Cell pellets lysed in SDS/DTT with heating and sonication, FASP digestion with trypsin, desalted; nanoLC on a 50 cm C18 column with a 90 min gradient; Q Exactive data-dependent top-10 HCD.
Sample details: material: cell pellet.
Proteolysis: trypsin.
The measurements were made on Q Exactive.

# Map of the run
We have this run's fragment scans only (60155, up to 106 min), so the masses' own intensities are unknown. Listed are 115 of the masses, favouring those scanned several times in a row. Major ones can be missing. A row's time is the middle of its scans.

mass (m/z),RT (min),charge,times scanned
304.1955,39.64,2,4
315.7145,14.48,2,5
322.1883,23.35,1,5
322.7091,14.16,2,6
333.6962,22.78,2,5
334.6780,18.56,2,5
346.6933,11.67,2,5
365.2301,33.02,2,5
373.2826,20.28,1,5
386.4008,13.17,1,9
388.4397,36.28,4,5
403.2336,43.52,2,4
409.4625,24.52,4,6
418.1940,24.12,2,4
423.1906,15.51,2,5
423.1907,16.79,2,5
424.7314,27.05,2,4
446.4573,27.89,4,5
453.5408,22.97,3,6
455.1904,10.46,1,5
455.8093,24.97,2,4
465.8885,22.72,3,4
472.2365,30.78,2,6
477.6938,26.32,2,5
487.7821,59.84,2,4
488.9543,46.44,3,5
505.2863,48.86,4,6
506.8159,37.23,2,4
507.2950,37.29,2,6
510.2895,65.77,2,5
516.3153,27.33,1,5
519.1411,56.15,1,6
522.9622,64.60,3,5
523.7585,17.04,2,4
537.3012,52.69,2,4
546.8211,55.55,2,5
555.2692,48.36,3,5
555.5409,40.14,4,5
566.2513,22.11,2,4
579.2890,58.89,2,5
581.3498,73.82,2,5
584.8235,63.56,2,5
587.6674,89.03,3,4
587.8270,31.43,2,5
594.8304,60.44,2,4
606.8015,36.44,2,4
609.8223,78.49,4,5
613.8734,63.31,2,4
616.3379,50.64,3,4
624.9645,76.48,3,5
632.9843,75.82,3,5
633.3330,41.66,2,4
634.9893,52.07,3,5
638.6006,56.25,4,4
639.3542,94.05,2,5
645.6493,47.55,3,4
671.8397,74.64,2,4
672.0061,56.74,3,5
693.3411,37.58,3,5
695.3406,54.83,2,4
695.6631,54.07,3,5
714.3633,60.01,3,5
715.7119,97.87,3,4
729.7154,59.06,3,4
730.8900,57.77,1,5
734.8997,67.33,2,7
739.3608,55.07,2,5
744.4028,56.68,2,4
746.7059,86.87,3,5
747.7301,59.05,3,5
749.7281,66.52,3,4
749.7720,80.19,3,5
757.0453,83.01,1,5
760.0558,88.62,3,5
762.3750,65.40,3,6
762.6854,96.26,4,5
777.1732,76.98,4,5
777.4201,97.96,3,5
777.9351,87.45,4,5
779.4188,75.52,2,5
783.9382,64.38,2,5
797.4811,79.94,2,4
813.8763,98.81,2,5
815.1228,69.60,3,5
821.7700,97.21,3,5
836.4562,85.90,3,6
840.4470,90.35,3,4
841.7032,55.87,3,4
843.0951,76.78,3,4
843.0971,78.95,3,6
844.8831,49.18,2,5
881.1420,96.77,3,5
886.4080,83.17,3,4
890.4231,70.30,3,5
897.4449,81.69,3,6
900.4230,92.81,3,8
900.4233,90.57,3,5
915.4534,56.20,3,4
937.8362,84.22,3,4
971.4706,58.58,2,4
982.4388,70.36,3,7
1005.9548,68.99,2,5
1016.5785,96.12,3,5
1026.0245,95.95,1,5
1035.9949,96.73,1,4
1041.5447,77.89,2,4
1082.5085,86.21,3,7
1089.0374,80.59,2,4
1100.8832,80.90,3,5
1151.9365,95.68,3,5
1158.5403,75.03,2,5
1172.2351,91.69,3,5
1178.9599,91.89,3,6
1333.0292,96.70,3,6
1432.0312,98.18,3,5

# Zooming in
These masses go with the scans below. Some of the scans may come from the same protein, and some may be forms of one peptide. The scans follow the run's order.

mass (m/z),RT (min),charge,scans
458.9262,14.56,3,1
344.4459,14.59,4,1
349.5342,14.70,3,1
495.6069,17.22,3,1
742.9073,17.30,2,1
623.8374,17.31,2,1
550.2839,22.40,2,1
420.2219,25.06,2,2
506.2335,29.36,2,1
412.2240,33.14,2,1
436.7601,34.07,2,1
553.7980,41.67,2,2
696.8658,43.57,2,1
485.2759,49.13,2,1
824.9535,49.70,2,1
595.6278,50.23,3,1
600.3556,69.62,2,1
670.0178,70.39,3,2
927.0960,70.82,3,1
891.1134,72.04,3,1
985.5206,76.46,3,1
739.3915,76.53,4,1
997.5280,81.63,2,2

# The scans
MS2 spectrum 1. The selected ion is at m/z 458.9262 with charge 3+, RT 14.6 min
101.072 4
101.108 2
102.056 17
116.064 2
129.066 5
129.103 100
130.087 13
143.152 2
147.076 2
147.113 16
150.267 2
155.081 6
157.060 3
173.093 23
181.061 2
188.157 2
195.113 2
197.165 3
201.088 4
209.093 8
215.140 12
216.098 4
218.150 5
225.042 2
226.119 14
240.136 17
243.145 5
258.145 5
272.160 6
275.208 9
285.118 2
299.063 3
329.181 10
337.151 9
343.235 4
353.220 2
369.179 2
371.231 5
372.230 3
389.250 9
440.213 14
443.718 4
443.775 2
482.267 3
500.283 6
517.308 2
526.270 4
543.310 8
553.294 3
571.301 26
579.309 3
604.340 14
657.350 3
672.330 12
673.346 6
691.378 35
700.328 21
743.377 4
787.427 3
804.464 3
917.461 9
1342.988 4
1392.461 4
Fragment assignments: y1 at 147.113; y2 at 275.208; y3 at 389.250; y4 at 517.308; y5 at 604.340; y6 at 691.378; y7 at 804.464; b2 at 201.088; b3 at 329.181; b5 at 571.301; y1-H2O at 129.103; y1-NH3 at 130.087; y3-NH3 at 372.230; y4-NH3 at 500.283; y7-NH3 at 787.427; b4-H2O at 440.213; b5-H2O at 553.294; a2 at 173.093; a5 at 543.310; int KEI-H2O at 353.220; int KEI at 371.231; immonium Q at 101.072; immonium K at 101.108; immonium E at 102.056
Best hit: AEKEIISSQNKK (almost certain)

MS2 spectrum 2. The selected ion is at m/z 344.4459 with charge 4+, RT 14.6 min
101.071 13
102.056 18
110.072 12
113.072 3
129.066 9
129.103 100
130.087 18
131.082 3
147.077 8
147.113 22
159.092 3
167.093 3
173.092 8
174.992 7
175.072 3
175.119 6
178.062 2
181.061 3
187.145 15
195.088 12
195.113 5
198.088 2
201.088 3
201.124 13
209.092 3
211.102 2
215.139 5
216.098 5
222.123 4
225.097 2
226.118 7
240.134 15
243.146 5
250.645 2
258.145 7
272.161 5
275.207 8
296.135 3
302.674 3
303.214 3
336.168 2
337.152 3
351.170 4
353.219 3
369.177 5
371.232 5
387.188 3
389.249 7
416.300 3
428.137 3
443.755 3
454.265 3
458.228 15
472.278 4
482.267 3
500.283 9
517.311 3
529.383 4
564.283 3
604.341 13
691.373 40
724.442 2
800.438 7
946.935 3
The same neutral mass as scan 1, at another charge and at about the same time. Recurring here: that scan's b2, y1, y2, y3, y4, y5 and y6.
Fragment assignments: y1 at 147.113; y2 at 275.207; y3 at 389.249; y4 at 517.311; y5 at 604.341; y5(2+) at 302.674; y6 at 691.373; b2 at 201.088; b4 at 458.228; y1-H2O at 129.103; y1-NH3 at 130.087; y4-NH3 at 500.283; y4-NH3(2+) at 250.645; a2 at 173.092; int KEI-H2O at 353.219; int EKE-H2O at 369.177; int KEI at 371.232; int EKE at 387.188; immonium Q at 101.071; immonium E at 102.056
Best hit: AEKEIISSQNKK (almost certain)

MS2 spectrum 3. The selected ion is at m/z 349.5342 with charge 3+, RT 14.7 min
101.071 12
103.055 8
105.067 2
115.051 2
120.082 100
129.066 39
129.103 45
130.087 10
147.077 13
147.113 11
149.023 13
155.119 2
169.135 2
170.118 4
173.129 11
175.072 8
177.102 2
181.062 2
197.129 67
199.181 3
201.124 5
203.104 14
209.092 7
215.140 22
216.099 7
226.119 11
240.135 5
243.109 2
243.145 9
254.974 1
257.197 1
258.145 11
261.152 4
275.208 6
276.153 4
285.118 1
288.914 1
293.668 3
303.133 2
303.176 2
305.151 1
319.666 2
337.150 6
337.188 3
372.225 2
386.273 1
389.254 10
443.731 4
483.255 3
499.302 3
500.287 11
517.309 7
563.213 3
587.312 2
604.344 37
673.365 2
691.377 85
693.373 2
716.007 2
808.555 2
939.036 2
Compared with scan 2, the neutral mass is about 328.17 Da lighter. Recurring here: scan 2's y1, y2, y3, y4, y5 and y6.
Fragment assignments: y1 at 147.113; y2 at 275.208; y3 at 389.254; y4 at 517.309; y5 at 604.344; y6 at 691.377; y1-H2O at 129.103; y1-NH3 at 130.087; y2-H2O at 257.197; y3-NH3 at 372.225; y4-H2O at 499.302; y4-NH3 at 500.287; y5-NH3 at 587.312; y5-H2O(2+) at 293.668; y6-H2O at 673.365; y6-H2O(2+) at 337.188; a2 at 215.140; int SSQ-H2O at 285.118; int SSQ at 303.133; immonium Q at 101.071
Best hit: EIISSQNKK (almost certain)

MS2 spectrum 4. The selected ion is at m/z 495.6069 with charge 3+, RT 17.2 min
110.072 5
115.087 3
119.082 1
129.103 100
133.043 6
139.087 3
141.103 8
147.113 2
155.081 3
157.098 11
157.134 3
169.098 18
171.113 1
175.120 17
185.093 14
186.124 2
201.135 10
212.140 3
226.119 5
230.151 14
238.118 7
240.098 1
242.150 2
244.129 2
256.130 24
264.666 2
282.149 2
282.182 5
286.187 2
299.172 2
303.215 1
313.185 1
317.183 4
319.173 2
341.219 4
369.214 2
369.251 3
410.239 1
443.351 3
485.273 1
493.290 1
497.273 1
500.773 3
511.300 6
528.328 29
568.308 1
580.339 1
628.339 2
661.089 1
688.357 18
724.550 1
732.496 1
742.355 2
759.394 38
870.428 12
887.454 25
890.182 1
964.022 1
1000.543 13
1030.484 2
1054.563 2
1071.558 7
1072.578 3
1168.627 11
Fragment assignments: y1 at 175.120; y2 at 303.215; y4 at 528.328; y4(2+) at 264.666; y5 at 688.357; y6 at 759.394; y7 at 887.454; y8 at 1000.543; y8(2+) at 500.773; y10 at 1168.627; y11(2+) at 628.339; b2 at 230.151; b3 at 317.183; b5 at 485.273; y2-NH3 at 286.187; y4-NH3 at 511.300; y7-NH3 at 870.428; b2-H2O at 212.140; b3-H2O at 299.172; int PA-CO at 141.103; int SP-CO at 157.098; int PA at 169.098; int SP at 185.093; int PQ at 226.119; int SPA-H2O at 238.118; int LQ at 242.150; int SPA at 256.130; int PAL at 282.182; int KSP at 313.185; int SPAL at 369.214; int PALQ at 410.239; immonium C(cam) at 133.043
Best hit: TKSPALQAC[Carbamidomethyl]PQKR (almost certain)

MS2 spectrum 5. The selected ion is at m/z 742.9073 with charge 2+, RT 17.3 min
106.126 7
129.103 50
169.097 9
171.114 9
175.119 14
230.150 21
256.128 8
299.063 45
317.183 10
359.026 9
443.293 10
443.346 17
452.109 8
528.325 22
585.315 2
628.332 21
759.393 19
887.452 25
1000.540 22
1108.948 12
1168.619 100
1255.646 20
Same neutral mass as scan 4, at another charge and at about the same time. The peaks in common include scan 4's b3, y1, y4, y6, y7, y8, y10 and y11(2+).
Fragment assignments: y1 at 175.119; y4 at 528.325; y6 at 759.393; y7 at 887.452; y8 at 1000.540; y10 at 1168.619; y11 at 1255.646; y11(2+) at 628.332; b2 at 230.150; b3 at 317.183; int PA at 169.097; int SPA at 256.128
Best hit: TKSPALQAC[Carbamidomethyl]PQKR (almost certain)

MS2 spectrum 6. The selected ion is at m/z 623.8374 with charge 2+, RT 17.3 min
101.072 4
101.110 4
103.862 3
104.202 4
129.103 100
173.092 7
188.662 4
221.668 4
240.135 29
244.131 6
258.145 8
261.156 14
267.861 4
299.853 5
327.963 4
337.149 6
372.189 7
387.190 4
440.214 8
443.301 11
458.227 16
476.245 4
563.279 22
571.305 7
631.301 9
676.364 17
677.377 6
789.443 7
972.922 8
Relative to scan 2, this peptide measures about 128.09 Da lighter. Recurring here: scan 2's b4. Shifted by that mass: that scan's y3 to 261.156 (y2 here), y5 to 476.245 (y4 here), y6 to 563.279 (y5 here).
Fragment assignments: y2 at 261.156; y4 at 476.245; y5 at 563.279; y6 at 676.364; y7 at 789.443; b4 at 458.227; b5 at 571.305; y1-H2O at 129.103; y2-NH3 at 244.131; y3-NH3 at 372.189; b4-H2O at 440.214; a2 at 173.092; int EKE at 387.190; immonium Q at 101.072
Best hit: AEKEIISSQNK (almost certain)

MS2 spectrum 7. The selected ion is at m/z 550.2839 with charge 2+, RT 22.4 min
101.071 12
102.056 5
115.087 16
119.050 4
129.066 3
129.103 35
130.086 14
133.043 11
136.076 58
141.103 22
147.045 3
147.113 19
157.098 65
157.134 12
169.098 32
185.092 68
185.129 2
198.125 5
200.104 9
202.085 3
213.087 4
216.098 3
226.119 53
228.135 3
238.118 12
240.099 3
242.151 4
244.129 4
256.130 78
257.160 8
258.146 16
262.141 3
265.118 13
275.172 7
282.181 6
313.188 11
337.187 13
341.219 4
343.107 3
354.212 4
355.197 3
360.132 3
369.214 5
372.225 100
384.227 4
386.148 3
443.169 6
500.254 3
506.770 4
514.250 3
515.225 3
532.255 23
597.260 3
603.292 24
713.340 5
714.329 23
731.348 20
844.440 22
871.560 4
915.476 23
Fragment assignments: y1 at 147.113; y2 at 275.172; y3 at 372.225; y4 at 532.255; y5 at 603.292; y6 at 731.348; y7 at 844.440; y8 at 915.476; y9(2+) at 506.770; b2 at 185.092; b3 at 256.130; b4 at 369.214; y1-H2O at 129.103; y1-NH3 at 130.086; y2-H2O at 257.160; y2-NH3 at 258.146; y3-H2O at 354.212; y3-NH3 at 355.197; y4-NH3 at 515.225; y6-NH3 at 714.329; b3-H2O at 238.118; a2 at 157.098; a3 at 228.135; a4 at 341.219; int PA-CO at 141.103; int AL-CO at 157.134; int PA at 169.098; int AL at 185.129; int PQ-CO at 198.125; int QA at 200.104; int PQ at 226.119; int LQ at 242.151; int PAL at 282.181; int ALQ at 313.188; int QAC[Carbamidomethyl] at 360.132; int ALQA at 384.227; int C[Carbamidomethyl]PQ at 386.148; immonium Q at 101.071; immonium C(cam) at 133.043
Best hit: SPALQAC[Carbamidomethyl]PQK (almost certain)

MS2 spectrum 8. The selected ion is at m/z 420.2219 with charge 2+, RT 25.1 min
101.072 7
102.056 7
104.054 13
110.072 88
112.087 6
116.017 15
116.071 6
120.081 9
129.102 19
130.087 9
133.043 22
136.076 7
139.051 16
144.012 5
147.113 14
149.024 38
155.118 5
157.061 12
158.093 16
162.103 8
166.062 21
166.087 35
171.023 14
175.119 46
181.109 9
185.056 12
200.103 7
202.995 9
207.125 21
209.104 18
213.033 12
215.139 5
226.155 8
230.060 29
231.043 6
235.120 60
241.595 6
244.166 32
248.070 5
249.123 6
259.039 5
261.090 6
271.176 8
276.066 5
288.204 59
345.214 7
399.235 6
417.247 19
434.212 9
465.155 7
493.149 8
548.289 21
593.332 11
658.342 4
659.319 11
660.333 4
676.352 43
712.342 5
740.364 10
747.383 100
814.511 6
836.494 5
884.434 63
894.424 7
Fragment assignments: y1 at 147.113; y2 at 244.166; y3 at 345.214; y5 at 593.332; y6 at 740.364; y1-H2O at 129.102; y1-NH3 at 130.087; y2-H2O at 226.155; immonium M at 104.054; immonium F at 120.081
Best hit: VM[Oxidation]TFTPK (highly likely)

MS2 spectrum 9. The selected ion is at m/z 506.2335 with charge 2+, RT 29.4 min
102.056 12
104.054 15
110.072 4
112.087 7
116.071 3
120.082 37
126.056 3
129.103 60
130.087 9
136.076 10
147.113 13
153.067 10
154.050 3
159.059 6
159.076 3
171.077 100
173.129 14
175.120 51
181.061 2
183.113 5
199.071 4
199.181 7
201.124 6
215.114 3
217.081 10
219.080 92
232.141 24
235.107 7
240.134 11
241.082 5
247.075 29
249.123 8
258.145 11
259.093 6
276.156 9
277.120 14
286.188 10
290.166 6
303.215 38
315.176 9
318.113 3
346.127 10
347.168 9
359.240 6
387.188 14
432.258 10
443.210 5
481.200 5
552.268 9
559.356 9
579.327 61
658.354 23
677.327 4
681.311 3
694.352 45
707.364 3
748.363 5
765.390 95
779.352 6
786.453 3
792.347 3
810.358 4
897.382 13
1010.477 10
Fragment assignments: y1 at 175.120; y2 at 303.215; y3 at 432.258; y4 at 579.327; y4(2+) at 290.166; y5 at 694.352; y6 at 765.390; b2 at 247.075; b3 at 318.113; y2-NH3 at 286.188; y5-NH3 at 677.327; y6-NH3 at 748.363; a2 at 219.080; int EK-H2O at 240.134; int FE-CO at 249.123; int EK at 258.145; int FE at 277.120; immonium E at 102.056; immonium M at 104.054; immonium R-NH3 at 112.087; immonium F at 120.082
Best hit: DMADFEKR (almost certain)

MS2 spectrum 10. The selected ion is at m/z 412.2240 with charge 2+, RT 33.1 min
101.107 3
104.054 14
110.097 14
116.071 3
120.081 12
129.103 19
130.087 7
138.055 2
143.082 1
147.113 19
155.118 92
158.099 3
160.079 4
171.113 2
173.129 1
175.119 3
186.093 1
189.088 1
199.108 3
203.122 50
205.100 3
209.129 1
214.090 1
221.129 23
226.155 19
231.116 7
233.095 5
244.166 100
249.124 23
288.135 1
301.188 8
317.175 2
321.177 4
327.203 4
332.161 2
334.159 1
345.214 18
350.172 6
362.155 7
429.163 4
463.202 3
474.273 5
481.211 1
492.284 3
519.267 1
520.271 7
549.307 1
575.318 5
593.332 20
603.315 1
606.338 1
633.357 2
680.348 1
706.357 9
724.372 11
Compared with scan 8, this peptide measures about 16.00 Da lighter. Shared peaks include that scan's y1, y2, y3 and y5. Shifted by that mass: scan 8's y6 to 724.372.
Fragment assignments: y1 at 147.113; y2 at 244.166; y3 at 345.214; y4 at 492.284; y5 at 593.332; y6 at 724.372; b2 at 231.116; b3 at 332.161; y1-H2O at 129.103; y1-NH3 at 130.087; y2-H2O at 226.155; y3-H2O at 327.203; y4-H2O at 474.273; y5-H2O at 575.318; y6-H2O at 706.357; a2 at 203.122; int TP-CO at 171.113; int TP at 199.108; int MT-CO at 205.100; int TF-CO at 221.129; int MT at 233.095; int TF at 249.124; int TFT at 350.172; int MTFT at 481.211; immonium K at 101.107; immonium M at 104.054; immonium F at 120.081
Best hit: VMTFTPK (almost certain)

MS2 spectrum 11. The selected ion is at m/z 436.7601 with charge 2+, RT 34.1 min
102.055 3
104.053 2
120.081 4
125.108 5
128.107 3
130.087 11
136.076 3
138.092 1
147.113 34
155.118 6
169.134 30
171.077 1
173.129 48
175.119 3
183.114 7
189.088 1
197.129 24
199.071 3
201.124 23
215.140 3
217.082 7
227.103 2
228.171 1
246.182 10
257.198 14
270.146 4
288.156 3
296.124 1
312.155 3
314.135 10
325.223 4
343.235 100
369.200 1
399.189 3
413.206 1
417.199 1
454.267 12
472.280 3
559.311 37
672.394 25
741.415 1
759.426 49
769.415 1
Fragment assignments: y1 at 147.113; y2 at 246.182; y3 at 343.235; y4 at 472.280; y5 at 559.311; y6 at 672.394; y7 at 759.426; b2 at 201.124; y1-NH3 at 130.087; y2-H2O at 228.171; y3-H2O at 325.223; y4-H2O at 454.267; y7-H2O at 741.415; b2-H2O at 183.114; a2 at 173.129; int PV-CO at 169.134; int SE-CO at 189.088; int PV at 197.129; int SE-H2O at 199.071; int SE at 217.082; int EP at 227.103; int SIS-H2O at 270.146; int SIS at 288.156; int SEP-H2O at 296.124; int SEP at 314.135; int SEPV at 413.206; int SISE at 417.199; immonium E at 102.055
Best hit: LSISEPVK (almost certain)

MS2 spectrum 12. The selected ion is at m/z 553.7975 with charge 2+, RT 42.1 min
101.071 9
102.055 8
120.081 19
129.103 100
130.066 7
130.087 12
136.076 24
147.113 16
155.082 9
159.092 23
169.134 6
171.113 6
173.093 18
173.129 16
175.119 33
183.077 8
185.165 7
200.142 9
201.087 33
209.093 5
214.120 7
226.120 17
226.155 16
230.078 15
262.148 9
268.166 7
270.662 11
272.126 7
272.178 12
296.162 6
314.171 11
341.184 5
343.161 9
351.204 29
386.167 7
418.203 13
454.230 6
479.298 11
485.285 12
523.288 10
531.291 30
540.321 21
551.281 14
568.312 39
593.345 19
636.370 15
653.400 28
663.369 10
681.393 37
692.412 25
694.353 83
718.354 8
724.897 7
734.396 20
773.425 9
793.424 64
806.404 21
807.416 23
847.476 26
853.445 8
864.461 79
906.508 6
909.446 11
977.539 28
Fragment assignments: y1 at 175.119; y3 at 418.203; y4 at 531.291; y5 at 694.353; y6 at 793.424; y7 at 906.508; y8 at 977.539; b2 at 201.087; b3 at 314.171; b2-H2O at 183.077; b3-H2O at 296.162; a1 at 102.055; a2 at 173.093; immonium Q at 101.071; immonium Y at 136.076
Best hit: EAIVYLQDR (almost certain)

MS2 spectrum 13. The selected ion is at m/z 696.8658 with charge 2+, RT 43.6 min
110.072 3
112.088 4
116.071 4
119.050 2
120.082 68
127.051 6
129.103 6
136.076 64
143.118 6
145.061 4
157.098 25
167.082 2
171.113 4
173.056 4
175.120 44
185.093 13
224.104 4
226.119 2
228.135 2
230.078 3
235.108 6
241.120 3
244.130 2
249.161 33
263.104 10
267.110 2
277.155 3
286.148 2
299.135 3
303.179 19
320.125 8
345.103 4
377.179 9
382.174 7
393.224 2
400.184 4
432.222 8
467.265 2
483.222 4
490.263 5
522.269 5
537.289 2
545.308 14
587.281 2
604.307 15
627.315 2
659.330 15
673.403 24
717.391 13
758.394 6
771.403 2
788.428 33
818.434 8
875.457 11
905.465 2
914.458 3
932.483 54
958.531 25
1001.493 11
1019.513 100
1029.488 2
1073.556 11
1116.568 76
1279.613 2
Fragment assignments: y1 at 175.120; y3 at 377.179; y4 at 490.263; y5 at 604.307; y6 at 717.391; y7 at 818.434; y8 at 875.457; y9 at 932.483; y10 at 1019.513; y11 at 1116.568; b2 at 277.155; y5-NH3 at 587.281; b8-H2O at 771.403; a2 at 249.161; int SG-H2O at 127.051; int SG at 145.061; int PS-CO at 157.098; int PS-H2O at 167.082; int PS at 185.093; int IN at 228.135; int PSGG at 299.135; int PSGGT at 400.184; immonium R-NH3 at 112.088; immonium Y at 136.076
Best hit: YLPSGGTINISDR (highly likely)
Further peaks fit a co-eluting peptide: GDFDGIDKLEQR (2+, m/z 696.84): b2 at 173.056; y2 at 303.179; b3 at 320.125; y3 at 432.222; y4 at 545.308; y5 at 673.403; y6 at 788.428; y8 at 958.531; y9 at 1073.556

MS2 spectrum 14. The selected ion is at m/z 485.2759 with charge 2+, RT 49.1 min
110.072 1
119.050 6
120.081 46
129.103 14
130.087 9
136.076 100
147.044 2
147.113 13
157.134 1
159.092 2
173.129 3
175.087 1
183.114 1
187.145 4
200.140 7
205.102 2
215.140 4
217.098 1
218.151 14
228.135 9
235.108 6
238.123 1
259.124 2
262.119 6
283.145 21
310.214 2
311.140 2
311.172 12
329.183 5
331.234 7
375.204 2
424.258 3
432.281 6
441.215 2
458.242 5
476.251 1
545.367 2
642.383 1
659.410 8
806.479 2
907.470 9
Fragment assignments: y1 at 147.113; y2 at 218.151; y3 at 331.234; y4 at 432.281; y5 at 545.367; y6 at 659.410; y7 at 806.479; b2 at 311.140; y1-H2O at 129.103; y1-NH3 at 130.087; y2-H2O at 200.140; y6-NH3 at 642.383; a2 at 283.145; int LT-CO at 187.145; int LT at 215.140; int NL at 228.135; int FN at 262.119; int NLT-H2O at 311.172; int NLT at 329.183; int FNL at 375.204; int FNLT at 476.251; immonium F at 120.081; immonium Y at 136.076
Best hit: YFNLTIAK (almost certain)

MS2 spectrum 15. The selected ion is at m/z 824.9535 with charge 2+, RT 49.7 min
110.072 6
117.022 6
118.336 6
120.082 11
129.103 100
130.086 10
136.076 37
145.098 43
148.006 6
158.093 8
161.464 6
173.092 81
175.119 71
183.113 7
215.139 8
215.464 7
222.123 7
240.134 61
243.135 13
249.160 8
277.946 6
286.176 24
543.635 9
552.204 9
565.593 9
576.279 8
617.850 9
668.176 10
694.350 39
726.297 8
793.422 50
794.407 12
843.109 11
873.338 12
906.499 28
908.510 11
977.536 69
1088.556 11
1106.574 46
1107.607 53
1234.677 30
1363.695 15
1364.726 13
Compared with scan 12, this peptide measures about 542.31 Da heavier. Shared peaks include scan 12's y1, y5, y6, y7 and y8.
Fragment assignments: y1 at 175.119; y5 at 694.350; y6 at 793.422; y7 at 906.499; y8 at 977.536; y9 at 1106.574; y10 at 1234.677; y10(2+) at 617.850; y11 at 1363.695; b2 at 173.092; b3 at 286.176; y1-NH3 at 158.093; y9-H2O at 1088.556; a2 at 145.098; int IE-CO at 215.139; int IE at 243.135; immonium Y at 136.076
Best hit: TAIEKEAIVYLQDR (almost certain)

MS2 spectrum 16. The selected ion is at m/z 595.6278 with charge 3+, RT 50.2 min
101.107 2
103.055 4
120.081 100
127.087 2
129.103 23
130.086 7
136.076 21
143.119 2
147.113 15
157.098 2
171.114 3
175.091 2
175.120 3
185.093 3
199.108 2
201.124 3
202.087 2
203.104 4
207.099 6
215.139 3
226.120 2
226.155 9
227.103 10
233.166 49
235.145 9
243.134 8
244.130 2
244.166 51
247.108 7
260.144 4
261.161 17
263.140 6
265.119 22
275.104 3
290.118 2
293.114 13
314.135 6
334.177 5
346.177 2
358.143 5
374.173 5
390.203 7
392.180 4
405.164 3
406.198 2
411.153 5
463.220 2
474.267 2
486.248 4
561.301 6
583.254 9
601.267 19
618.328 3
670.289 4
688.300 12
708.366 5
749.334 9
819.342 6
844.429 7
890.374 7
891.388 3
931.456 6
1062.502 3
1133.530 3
Fragment assignments: y1 at 147.113; y2 at 244.166; y5 at 618.328; y7 at 844.429; y8 at 931.456; y9 at 1062.502; y10 at 1133.530; b2 at 261.161; b3 at 390.203; y1-H2O at 129.103; y1-NH3 at 130.086; y2-H2O at 226.155; y4-H2O(2+) at 235.145; a2 at 233.166; int VA-CO at 143.119; int SP-CO at 157.098; int VA at 171.114; int SP at 185.093; int PE-CO at 199.108; int LE-CO at 215.139; int PE at 227.103; int LE at 243.134; int KD at 244.130; int MK at 260.144; int YV at 263.140; int EY-CO at 265.119; int EY-H2O at 275.104; int AMS at 290.118; int EY at 293.114; int SPE at 314.135; int YVA at 334.177; int PEM at 358.143; int EYV-H2O at 374.173; int EYV at 392.180; int LEY at 406.198; int EYVA at 463.220; int PEMKD at 601.267; immonium K at 101.107; immonium F at 120.081; immonium Y at 136.076
Best hit: FLEYVAMSPEMKDPK (almost certain)

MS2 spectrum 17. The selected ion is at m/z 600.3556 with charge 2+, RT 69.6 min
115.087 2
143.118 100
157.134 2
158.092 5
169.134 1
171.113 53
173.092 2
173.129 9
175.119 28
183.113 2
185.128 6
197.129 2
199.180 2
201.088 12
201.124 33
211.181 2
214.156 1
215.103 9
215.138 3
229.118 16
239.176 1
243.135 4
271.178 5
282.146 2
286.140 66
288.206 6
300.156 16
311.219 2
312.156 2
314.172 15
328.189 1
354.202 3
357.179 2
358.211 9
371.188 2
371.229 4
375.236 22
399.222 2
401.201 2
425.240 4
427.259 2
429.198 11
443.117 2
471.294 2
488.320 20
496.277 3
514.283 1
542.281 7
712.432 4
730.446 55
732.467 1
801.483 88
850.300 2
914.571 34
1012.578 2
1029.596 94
Fragment assignments: y1 at 175.119; y2 at 288.206; y3 at 375.236; y4 at 488.320; y6 at 730.446; y7 at 801.483; y8 at 914.571; y9 at 1029.596; b2 at 171.113; b3 at 286.140; b4 at 399.222; y1-NH3 at 158.092; y2-NH3 at 271.178; y3-NH3 at 358.211; y4-NH3 at 471.294; y6-H2O at 712.432; y9-NH3 at 1012.578; a2 at 143.118; a4 at 371.229; int LA-CO at 157.134; int AE-CO at 173.092; int IS-CO at 173.129; int IS-H2O at 183.113; int LA at 185.128; int AE at 201.088; int IS at 201.124; int VD at 215.103; int EL-CO at 215.138; int DL at 229.118; int EL at 243.135; int DLA at 300.156; int LAE at 314.172; int VDL at 328.189; int LAEL at 427.259; int DLAE at 429.198
Best hit: AVDLAELISIR (almost certain)

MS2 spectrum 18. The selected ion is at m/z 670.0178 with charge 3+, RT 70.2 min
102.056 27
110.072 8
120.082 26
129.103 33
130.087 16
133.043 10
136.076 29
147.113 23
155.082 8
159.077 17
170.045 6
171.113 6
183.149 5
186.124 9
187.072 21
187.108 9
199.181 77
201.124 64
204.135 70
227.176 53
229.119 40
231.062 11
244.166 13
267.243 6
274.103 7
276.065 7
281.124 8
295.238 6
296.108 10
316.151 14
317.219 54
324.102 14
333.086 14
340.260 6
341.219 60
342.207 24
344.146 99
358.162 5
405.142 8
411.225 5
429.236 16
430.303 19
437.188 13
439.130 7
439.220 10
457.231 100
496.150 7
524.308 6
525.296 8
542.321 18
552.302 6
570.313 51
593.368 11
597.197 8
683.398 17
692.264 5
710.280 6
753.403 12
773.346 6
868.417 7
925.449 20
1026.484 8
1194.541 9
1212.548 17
Fragment assignments: y1 at 147.113; y2 at 204.135; y3 at 317.219; y4 at 430.303; y5 at 593.368; y6 at 753.403; y7 at 868.417; y8 at 925.449; y9 at 1026.484; y11 at 1212.548; b2 at 227.176; b3 at 342.207; b4 at 457.231; b5 at 570.313; b6 at 683.398; y1-H2O at 129.103; y1-NH3 at 130.087; y2-H2O at 186.124; y2-NH3 at 187.108; y11-H2O at 1194.541; b4-H2O at 439.220; b5-H2O at 552.302; a2 at 199.181; a4 at 429.236; a5 at 542.321; int TG at 159.077; int IG at 171.113; int GE at 187.072; int ID-CO at 201.124; int ID at 229.119; int DD at 231.062; int TGD at 274.103; int DC[Carbamidomethyl] at 276.065; int C[Carbamidomethyl]Y-CO at 296.108; int C[Carbamidomethyl]Y at 324.102; int GDC[Carbamidomethyl] at 333.086; int ILI at 340.260; int IDD at 344.146; int C[Carbamidomethyl]YI at 437.188; int DC[Carbamidomethyl]Y at 439.130; int GDC[Carbamidomethyl]Y at 496.150; immonium E at 102.056; immonium C(cam) at 133.043; immonium Y at 136.076
Best hit: IIDDILIGETGDC[Carbamidomethyl]YILGK (almost certain)

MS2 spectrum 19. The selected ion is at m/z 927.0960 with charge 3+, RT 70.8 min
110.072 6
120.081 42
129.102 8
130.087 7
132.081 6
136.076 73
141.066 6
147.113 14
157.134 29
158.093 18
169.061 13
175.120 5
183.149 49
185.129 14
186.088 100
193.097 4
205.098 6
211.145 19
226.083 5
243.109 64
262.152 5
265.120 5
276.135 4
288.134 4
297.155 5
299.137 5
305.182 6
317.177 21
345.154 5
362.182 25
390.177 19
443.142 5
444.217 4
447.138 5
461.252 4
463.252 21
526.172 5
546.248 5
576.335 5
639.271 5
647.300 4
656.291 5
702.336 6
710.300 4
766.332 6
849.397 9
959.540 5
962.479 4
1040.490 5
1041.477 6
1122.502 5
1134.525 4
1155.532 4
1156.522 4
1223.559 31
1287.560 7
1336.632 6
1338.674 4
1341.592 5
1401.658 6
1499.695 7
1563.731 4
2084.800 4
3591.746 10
Fragment assignments: y1 at 147.113; y3 at 305.182; y5 at 463.252; y6 at 576.335; y10 at 1040.490; y12 at 1341.592; b2 at 185.129; y1-H2O at 129.102; y1-NH3 at 130.087; b7-H2O at 710.300; a2 at 157.134; int ESDD at 447.138; immonium Y at 136.076
Best hit: AIESDDPIIGYYTWDGDEYISASAK (highly likely)
Further peaks fit a co-eluting peptide: NAGFVPITNDDAYITC[Carbamidomethyl]LFGYHM[Oxidation]SR (3+, m/z 926.76): y1 at 175.120; b2 at 186.088; b3 at 243.109; y2 at 262.152; b4 at 390.177; y4 at 546.248; y6 at 766.332; y10 at 1287.560

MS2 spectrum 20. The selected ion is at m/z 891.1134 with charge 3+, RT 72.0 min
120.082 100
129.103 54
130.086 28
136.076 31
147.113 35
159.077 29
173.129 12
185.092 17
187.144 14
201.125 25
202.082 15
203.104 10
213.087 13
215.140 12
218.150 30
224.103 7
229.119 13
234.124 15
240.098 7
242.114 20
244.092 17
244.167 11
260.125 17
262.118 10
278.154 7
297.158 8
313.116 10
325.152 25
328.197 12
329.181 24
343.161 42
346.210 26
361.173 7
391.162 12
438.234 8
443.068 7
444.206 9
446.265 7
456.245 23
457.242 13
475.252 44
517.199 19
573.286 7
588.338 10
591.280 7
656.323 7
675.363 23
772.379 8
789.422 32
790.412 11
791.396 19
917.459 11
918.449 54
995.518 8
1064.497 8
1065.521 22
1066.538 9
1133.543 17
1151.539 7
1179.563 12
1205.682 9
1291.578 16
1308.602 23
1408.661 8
Fragment assignments: y1 at 147.113; y2 at 218.150; y3 at 346.210; y4 at 475.252; y5 at 588.338; y6 at 675.363; y7 at 789.422; y8 at 918.449; y9 at 1065.521; y10 at 1179.563; y11 at 1308.602; b2 at 159.077; b3 at 260.125; b4 at 361.173; b9 at 917.459; b11 at 1151.539; y1-H2O at 129.103; y1-NH3 at 130.086; y2-NH3 at 201.125; y3-H2O at 328.197; y3-NH3 at 329.181; y4-H2O at 457.242; y7-NH3 at 772.379; y11-NH3 at 1291.578; b3-H2O at 242.114; b4-H2O at 343.161; b5-H2O at 456.245; b7-H2O at 656.323; b11-H2O at 1133.543; int TT-H2O at 185.092; int TI-CO at 187.144; int NS at 202.082; int TT at 203.104; int TI at 215.140; int VE at 229.119; int NF-CO at 234.124; int EN at 244.092; int NF at 262.118; int ENF at 391.162; int AEKD at 444.206; immonium F at 120.082
Best hit: TGTTIAEKDFSLVENFENSIEQAK (almost certain)

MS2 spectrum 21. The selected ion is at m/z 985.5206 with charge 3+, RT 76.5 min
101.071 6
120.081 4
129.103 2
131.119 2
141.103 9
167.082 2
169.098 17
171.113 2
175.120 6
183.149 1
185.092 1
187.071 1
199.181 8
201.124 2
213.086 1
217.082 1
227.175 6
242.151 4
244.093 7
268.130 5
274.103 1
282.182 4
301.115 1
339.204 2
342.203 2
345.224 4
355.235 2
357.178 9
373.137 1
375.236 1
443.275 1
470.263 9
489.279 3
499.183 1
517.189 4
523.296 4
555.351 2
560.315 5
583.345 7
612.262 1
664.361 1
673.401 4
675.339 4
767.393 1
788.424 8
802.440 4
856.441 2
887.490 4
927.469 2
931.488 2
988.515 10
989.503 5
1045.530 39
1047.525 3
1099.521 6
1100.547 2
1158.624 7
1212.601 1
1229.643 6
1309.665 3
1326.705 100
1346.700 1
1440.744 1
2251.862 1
Fragment assignments: y1 at 175.120; y3 at 375.236; y4 at 489.279; y5 at 560.315; y6 at 673.401; y7 at 802.440; y8 at 931.488; y9 at 988.515; y10 at 1045.530; y11 at 1158.624; y12 at 1229.643; y13 at 1326.705; b2 at 227.175; b3 at 355.235; b4 at 470.263; b5 at 583.345; b8 at 856.441; b9 at 927.469; b11 at 1099.521; b12 at 1212.601; y13-NH3 at 1309.665; a2 at 199.181; a5 at 555.351; int PA-CO at 141.103; int PA at 169.098; int IG at 171.113; int EG at 187.071; int IS at 201.124; int SE at 217.082; int LQ at 242.151; int QD at 244.093; int SEG at 274.103; int LPA at 282.182; int GAGD at 301.115; int PAIG at 339.204; int LQD at 357.178; int GGEE at 373.137; immonium Q at 101.071
Best hit: ILQDISEGAGDLTTTLPAIGGEEIANLSR (almost certain)

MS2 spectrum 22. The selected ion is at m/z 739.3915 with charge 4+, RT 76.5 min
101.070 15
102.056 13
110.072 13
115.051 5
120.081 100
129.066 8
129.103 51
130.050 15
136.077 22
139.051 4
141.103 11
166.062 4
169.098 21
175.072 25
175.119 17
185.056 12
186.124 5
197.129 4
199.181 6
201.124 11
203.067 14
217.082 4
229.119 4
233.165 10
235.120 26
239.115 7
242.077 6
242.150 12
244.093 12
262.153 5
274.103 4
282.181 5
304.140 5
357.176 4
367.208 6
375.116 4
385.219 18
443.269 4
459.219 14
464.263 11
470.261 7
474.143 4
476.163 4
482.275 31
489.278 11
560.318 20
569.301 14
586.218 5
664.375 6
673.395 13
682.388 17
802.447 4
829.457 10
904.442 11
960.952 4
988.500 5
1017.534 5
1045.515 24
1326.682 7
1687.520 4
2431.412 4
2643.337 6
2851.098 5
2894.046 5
The same neutral mass as scan 21, in a different charge state and at about the same time. The peaks in common include that scan's y1, y4, y5, y6, y7, y9, y10 and y13.
Fragment assignments: y1 at 175.119; y2 at 262.153; y4 at 489.278; y5 at 560.318; y6 at 673.395; y7 at 802.447; y9 at 988.500; y10 at 1045.515; y13 at 1326.682; b4 at 470.261; a2 at 199.181; immonium Q at 101.070; immonium E at 102.056
Best hit: ILQDISEGAGDLTTTLPAIGGEEIANLSR (highly likely)
Further peaks fit a co-eluting peptide: DSGDTQLQNEDDVKEFLSTFLSPHTK (4+, m/z 738.61): b2 at 203.067; b4 at 375.116; y3 at 385.219; b5 at 476.163; y4 at 482.275; y5 at 569.301; y6 at 682.388; y7 at 829.457; y9 at 1017.534

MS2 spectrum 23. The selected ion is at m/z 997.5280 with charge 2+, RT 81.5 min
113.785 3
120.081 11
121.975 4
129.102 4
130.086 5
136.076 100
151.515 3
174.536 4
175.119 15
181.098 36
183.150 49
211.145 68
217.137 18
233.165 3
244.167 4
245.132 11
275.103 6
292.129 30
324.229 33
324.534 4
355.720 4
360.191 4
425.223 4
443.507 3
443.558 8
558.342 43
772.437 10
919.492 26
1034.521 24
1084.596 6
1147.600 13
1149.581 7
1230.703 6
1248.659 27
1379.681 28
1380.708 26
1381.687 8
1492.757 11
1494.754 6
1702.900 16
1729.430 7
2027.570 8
Fragment assignments: y1 at 175.119; y5 at 558.342; y7 at 772.437; y8 at 919.492; y9 at 1034.521; y10 at 1147.600; y11 at 1248.659; y12 at 1379.681; y13 at 1492.757; y15 at 1702.900; b2 at 292.129; b2-NH3 at 275.103; int PL-CO at 183.150; int PL at 211.145; int LM-CO at 217.137; int LM at 245.132; int PLL at 324.229; immonium F at 120.081; immonium Y at 136.076
Best hit: YQPLLMTLDFVDVNGIR (almost certain)

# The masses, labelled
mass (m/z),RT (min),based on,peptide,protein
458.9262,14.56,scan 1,AEKEIISSQNKK,HAMP domain-containing protein (A0AAE6IUF3)
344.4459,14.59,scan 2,AEKEIISSQNKK,HAMP domain-containing protein (A0AAE6IUF3)
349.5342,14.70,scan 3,EIISSQNKK,HAMP domain-containing protein (A0AAE6IUF3)
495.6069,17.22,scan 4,TKSPALQAC[Carbamidomethyl]PQKR,rpsL
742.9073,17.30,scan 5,TKSPALQAC[Carbamidomethyl]PQKR,rpsL
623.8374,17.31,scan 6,AEKEIISSQNK,HAMP domain-containing protein (A0AAE6IUF3)
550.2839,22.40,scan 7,SPALQAC[Carbamidomethyl]PQK,rpsL
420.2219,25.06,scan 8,VM[Oxidation]TFTPK,rpsL
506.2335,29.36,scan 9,DMADFEKR,HAMP domain-containing protein (A0AAE6IUF3)
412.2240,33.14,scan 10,VMTFTPK,rpsL
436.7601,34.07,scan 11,LSISEPVK,HAMP domain-containing protein (A0AAE6IUF3)
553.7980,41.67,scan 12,EAIVYLQDR,HAMP domain-containing protein (A0AAE6IUF3)
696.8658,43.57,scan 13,YLPSGGTINISDR,HAMP domain-containing protein (A0AAE6IUF3)
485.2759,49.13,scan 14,YFNLTIAK,HAMP domain-containing protein (A0AAE6IUF3)
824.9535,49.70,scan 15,TAIEKEAIVYLQDR,HAMP domain-containing protein (A0AAE6IUF3)
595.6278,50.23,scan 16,FLEYVAMSPEMKDPK,HAMP domain-containing protein (A0AAE6IUF3)
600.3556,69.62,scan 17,AVDLAELISIR,HAMP domain-containing protein (A0AAE6IUF3)
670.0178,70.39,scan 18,IIDDILIGETGDC[Carbamidomethyl]YILGK,HAMP domain-containing protein (A0AAE6IUF3)
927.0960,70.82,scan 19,AIESDDPIIGYYTWDGDEYISASAK,HAMP domain-containing protein (A0AAE6IUF3)
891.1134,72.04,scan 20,TGTTIAEKDFSLVENFENSIEQAK,HAMP domain-containing protein (A0AAE6IUF3)
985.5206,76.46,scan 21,ILQDISEGAGDLTTTLPAIGGEEIANLSR,HAMP domain-containing protein (A0AAE6IUF3)
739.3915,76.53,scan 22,ILQDISEGAGDLTTTLPAIGGEEIANLSR,HAMP domain-containing protein (A0AAE6IUF3)
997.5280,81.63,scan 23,YQPLLMTLDFVDVNGIR,HAMP domain-containing protein (A0AAE6IUF3)

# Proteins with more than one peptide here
- Scans 1, 2, 3, 6, 9, 11, 12, 13, 14, 15, 16, 17, 18, 19, 20, 21, 22 and 23: 16 peptides of HAMP domain-containing protein (FUT82_10270, A0AAE6IUF3, Treponema phagedenis). These scans cover residues 2-13, 46-70, 77-91, 107-136, 147-154, 192-233, 240-272 and 332-368 of its 708 residues.
- Scans 4, 5, 7, 8 and 10: 3 peptides of Small ribosomal subunit protein uS12 (rpsL, A0A0B7GWE0, Treponema phagedenis). These scans cover residues 19-31 and 37-43 of its 124 residues.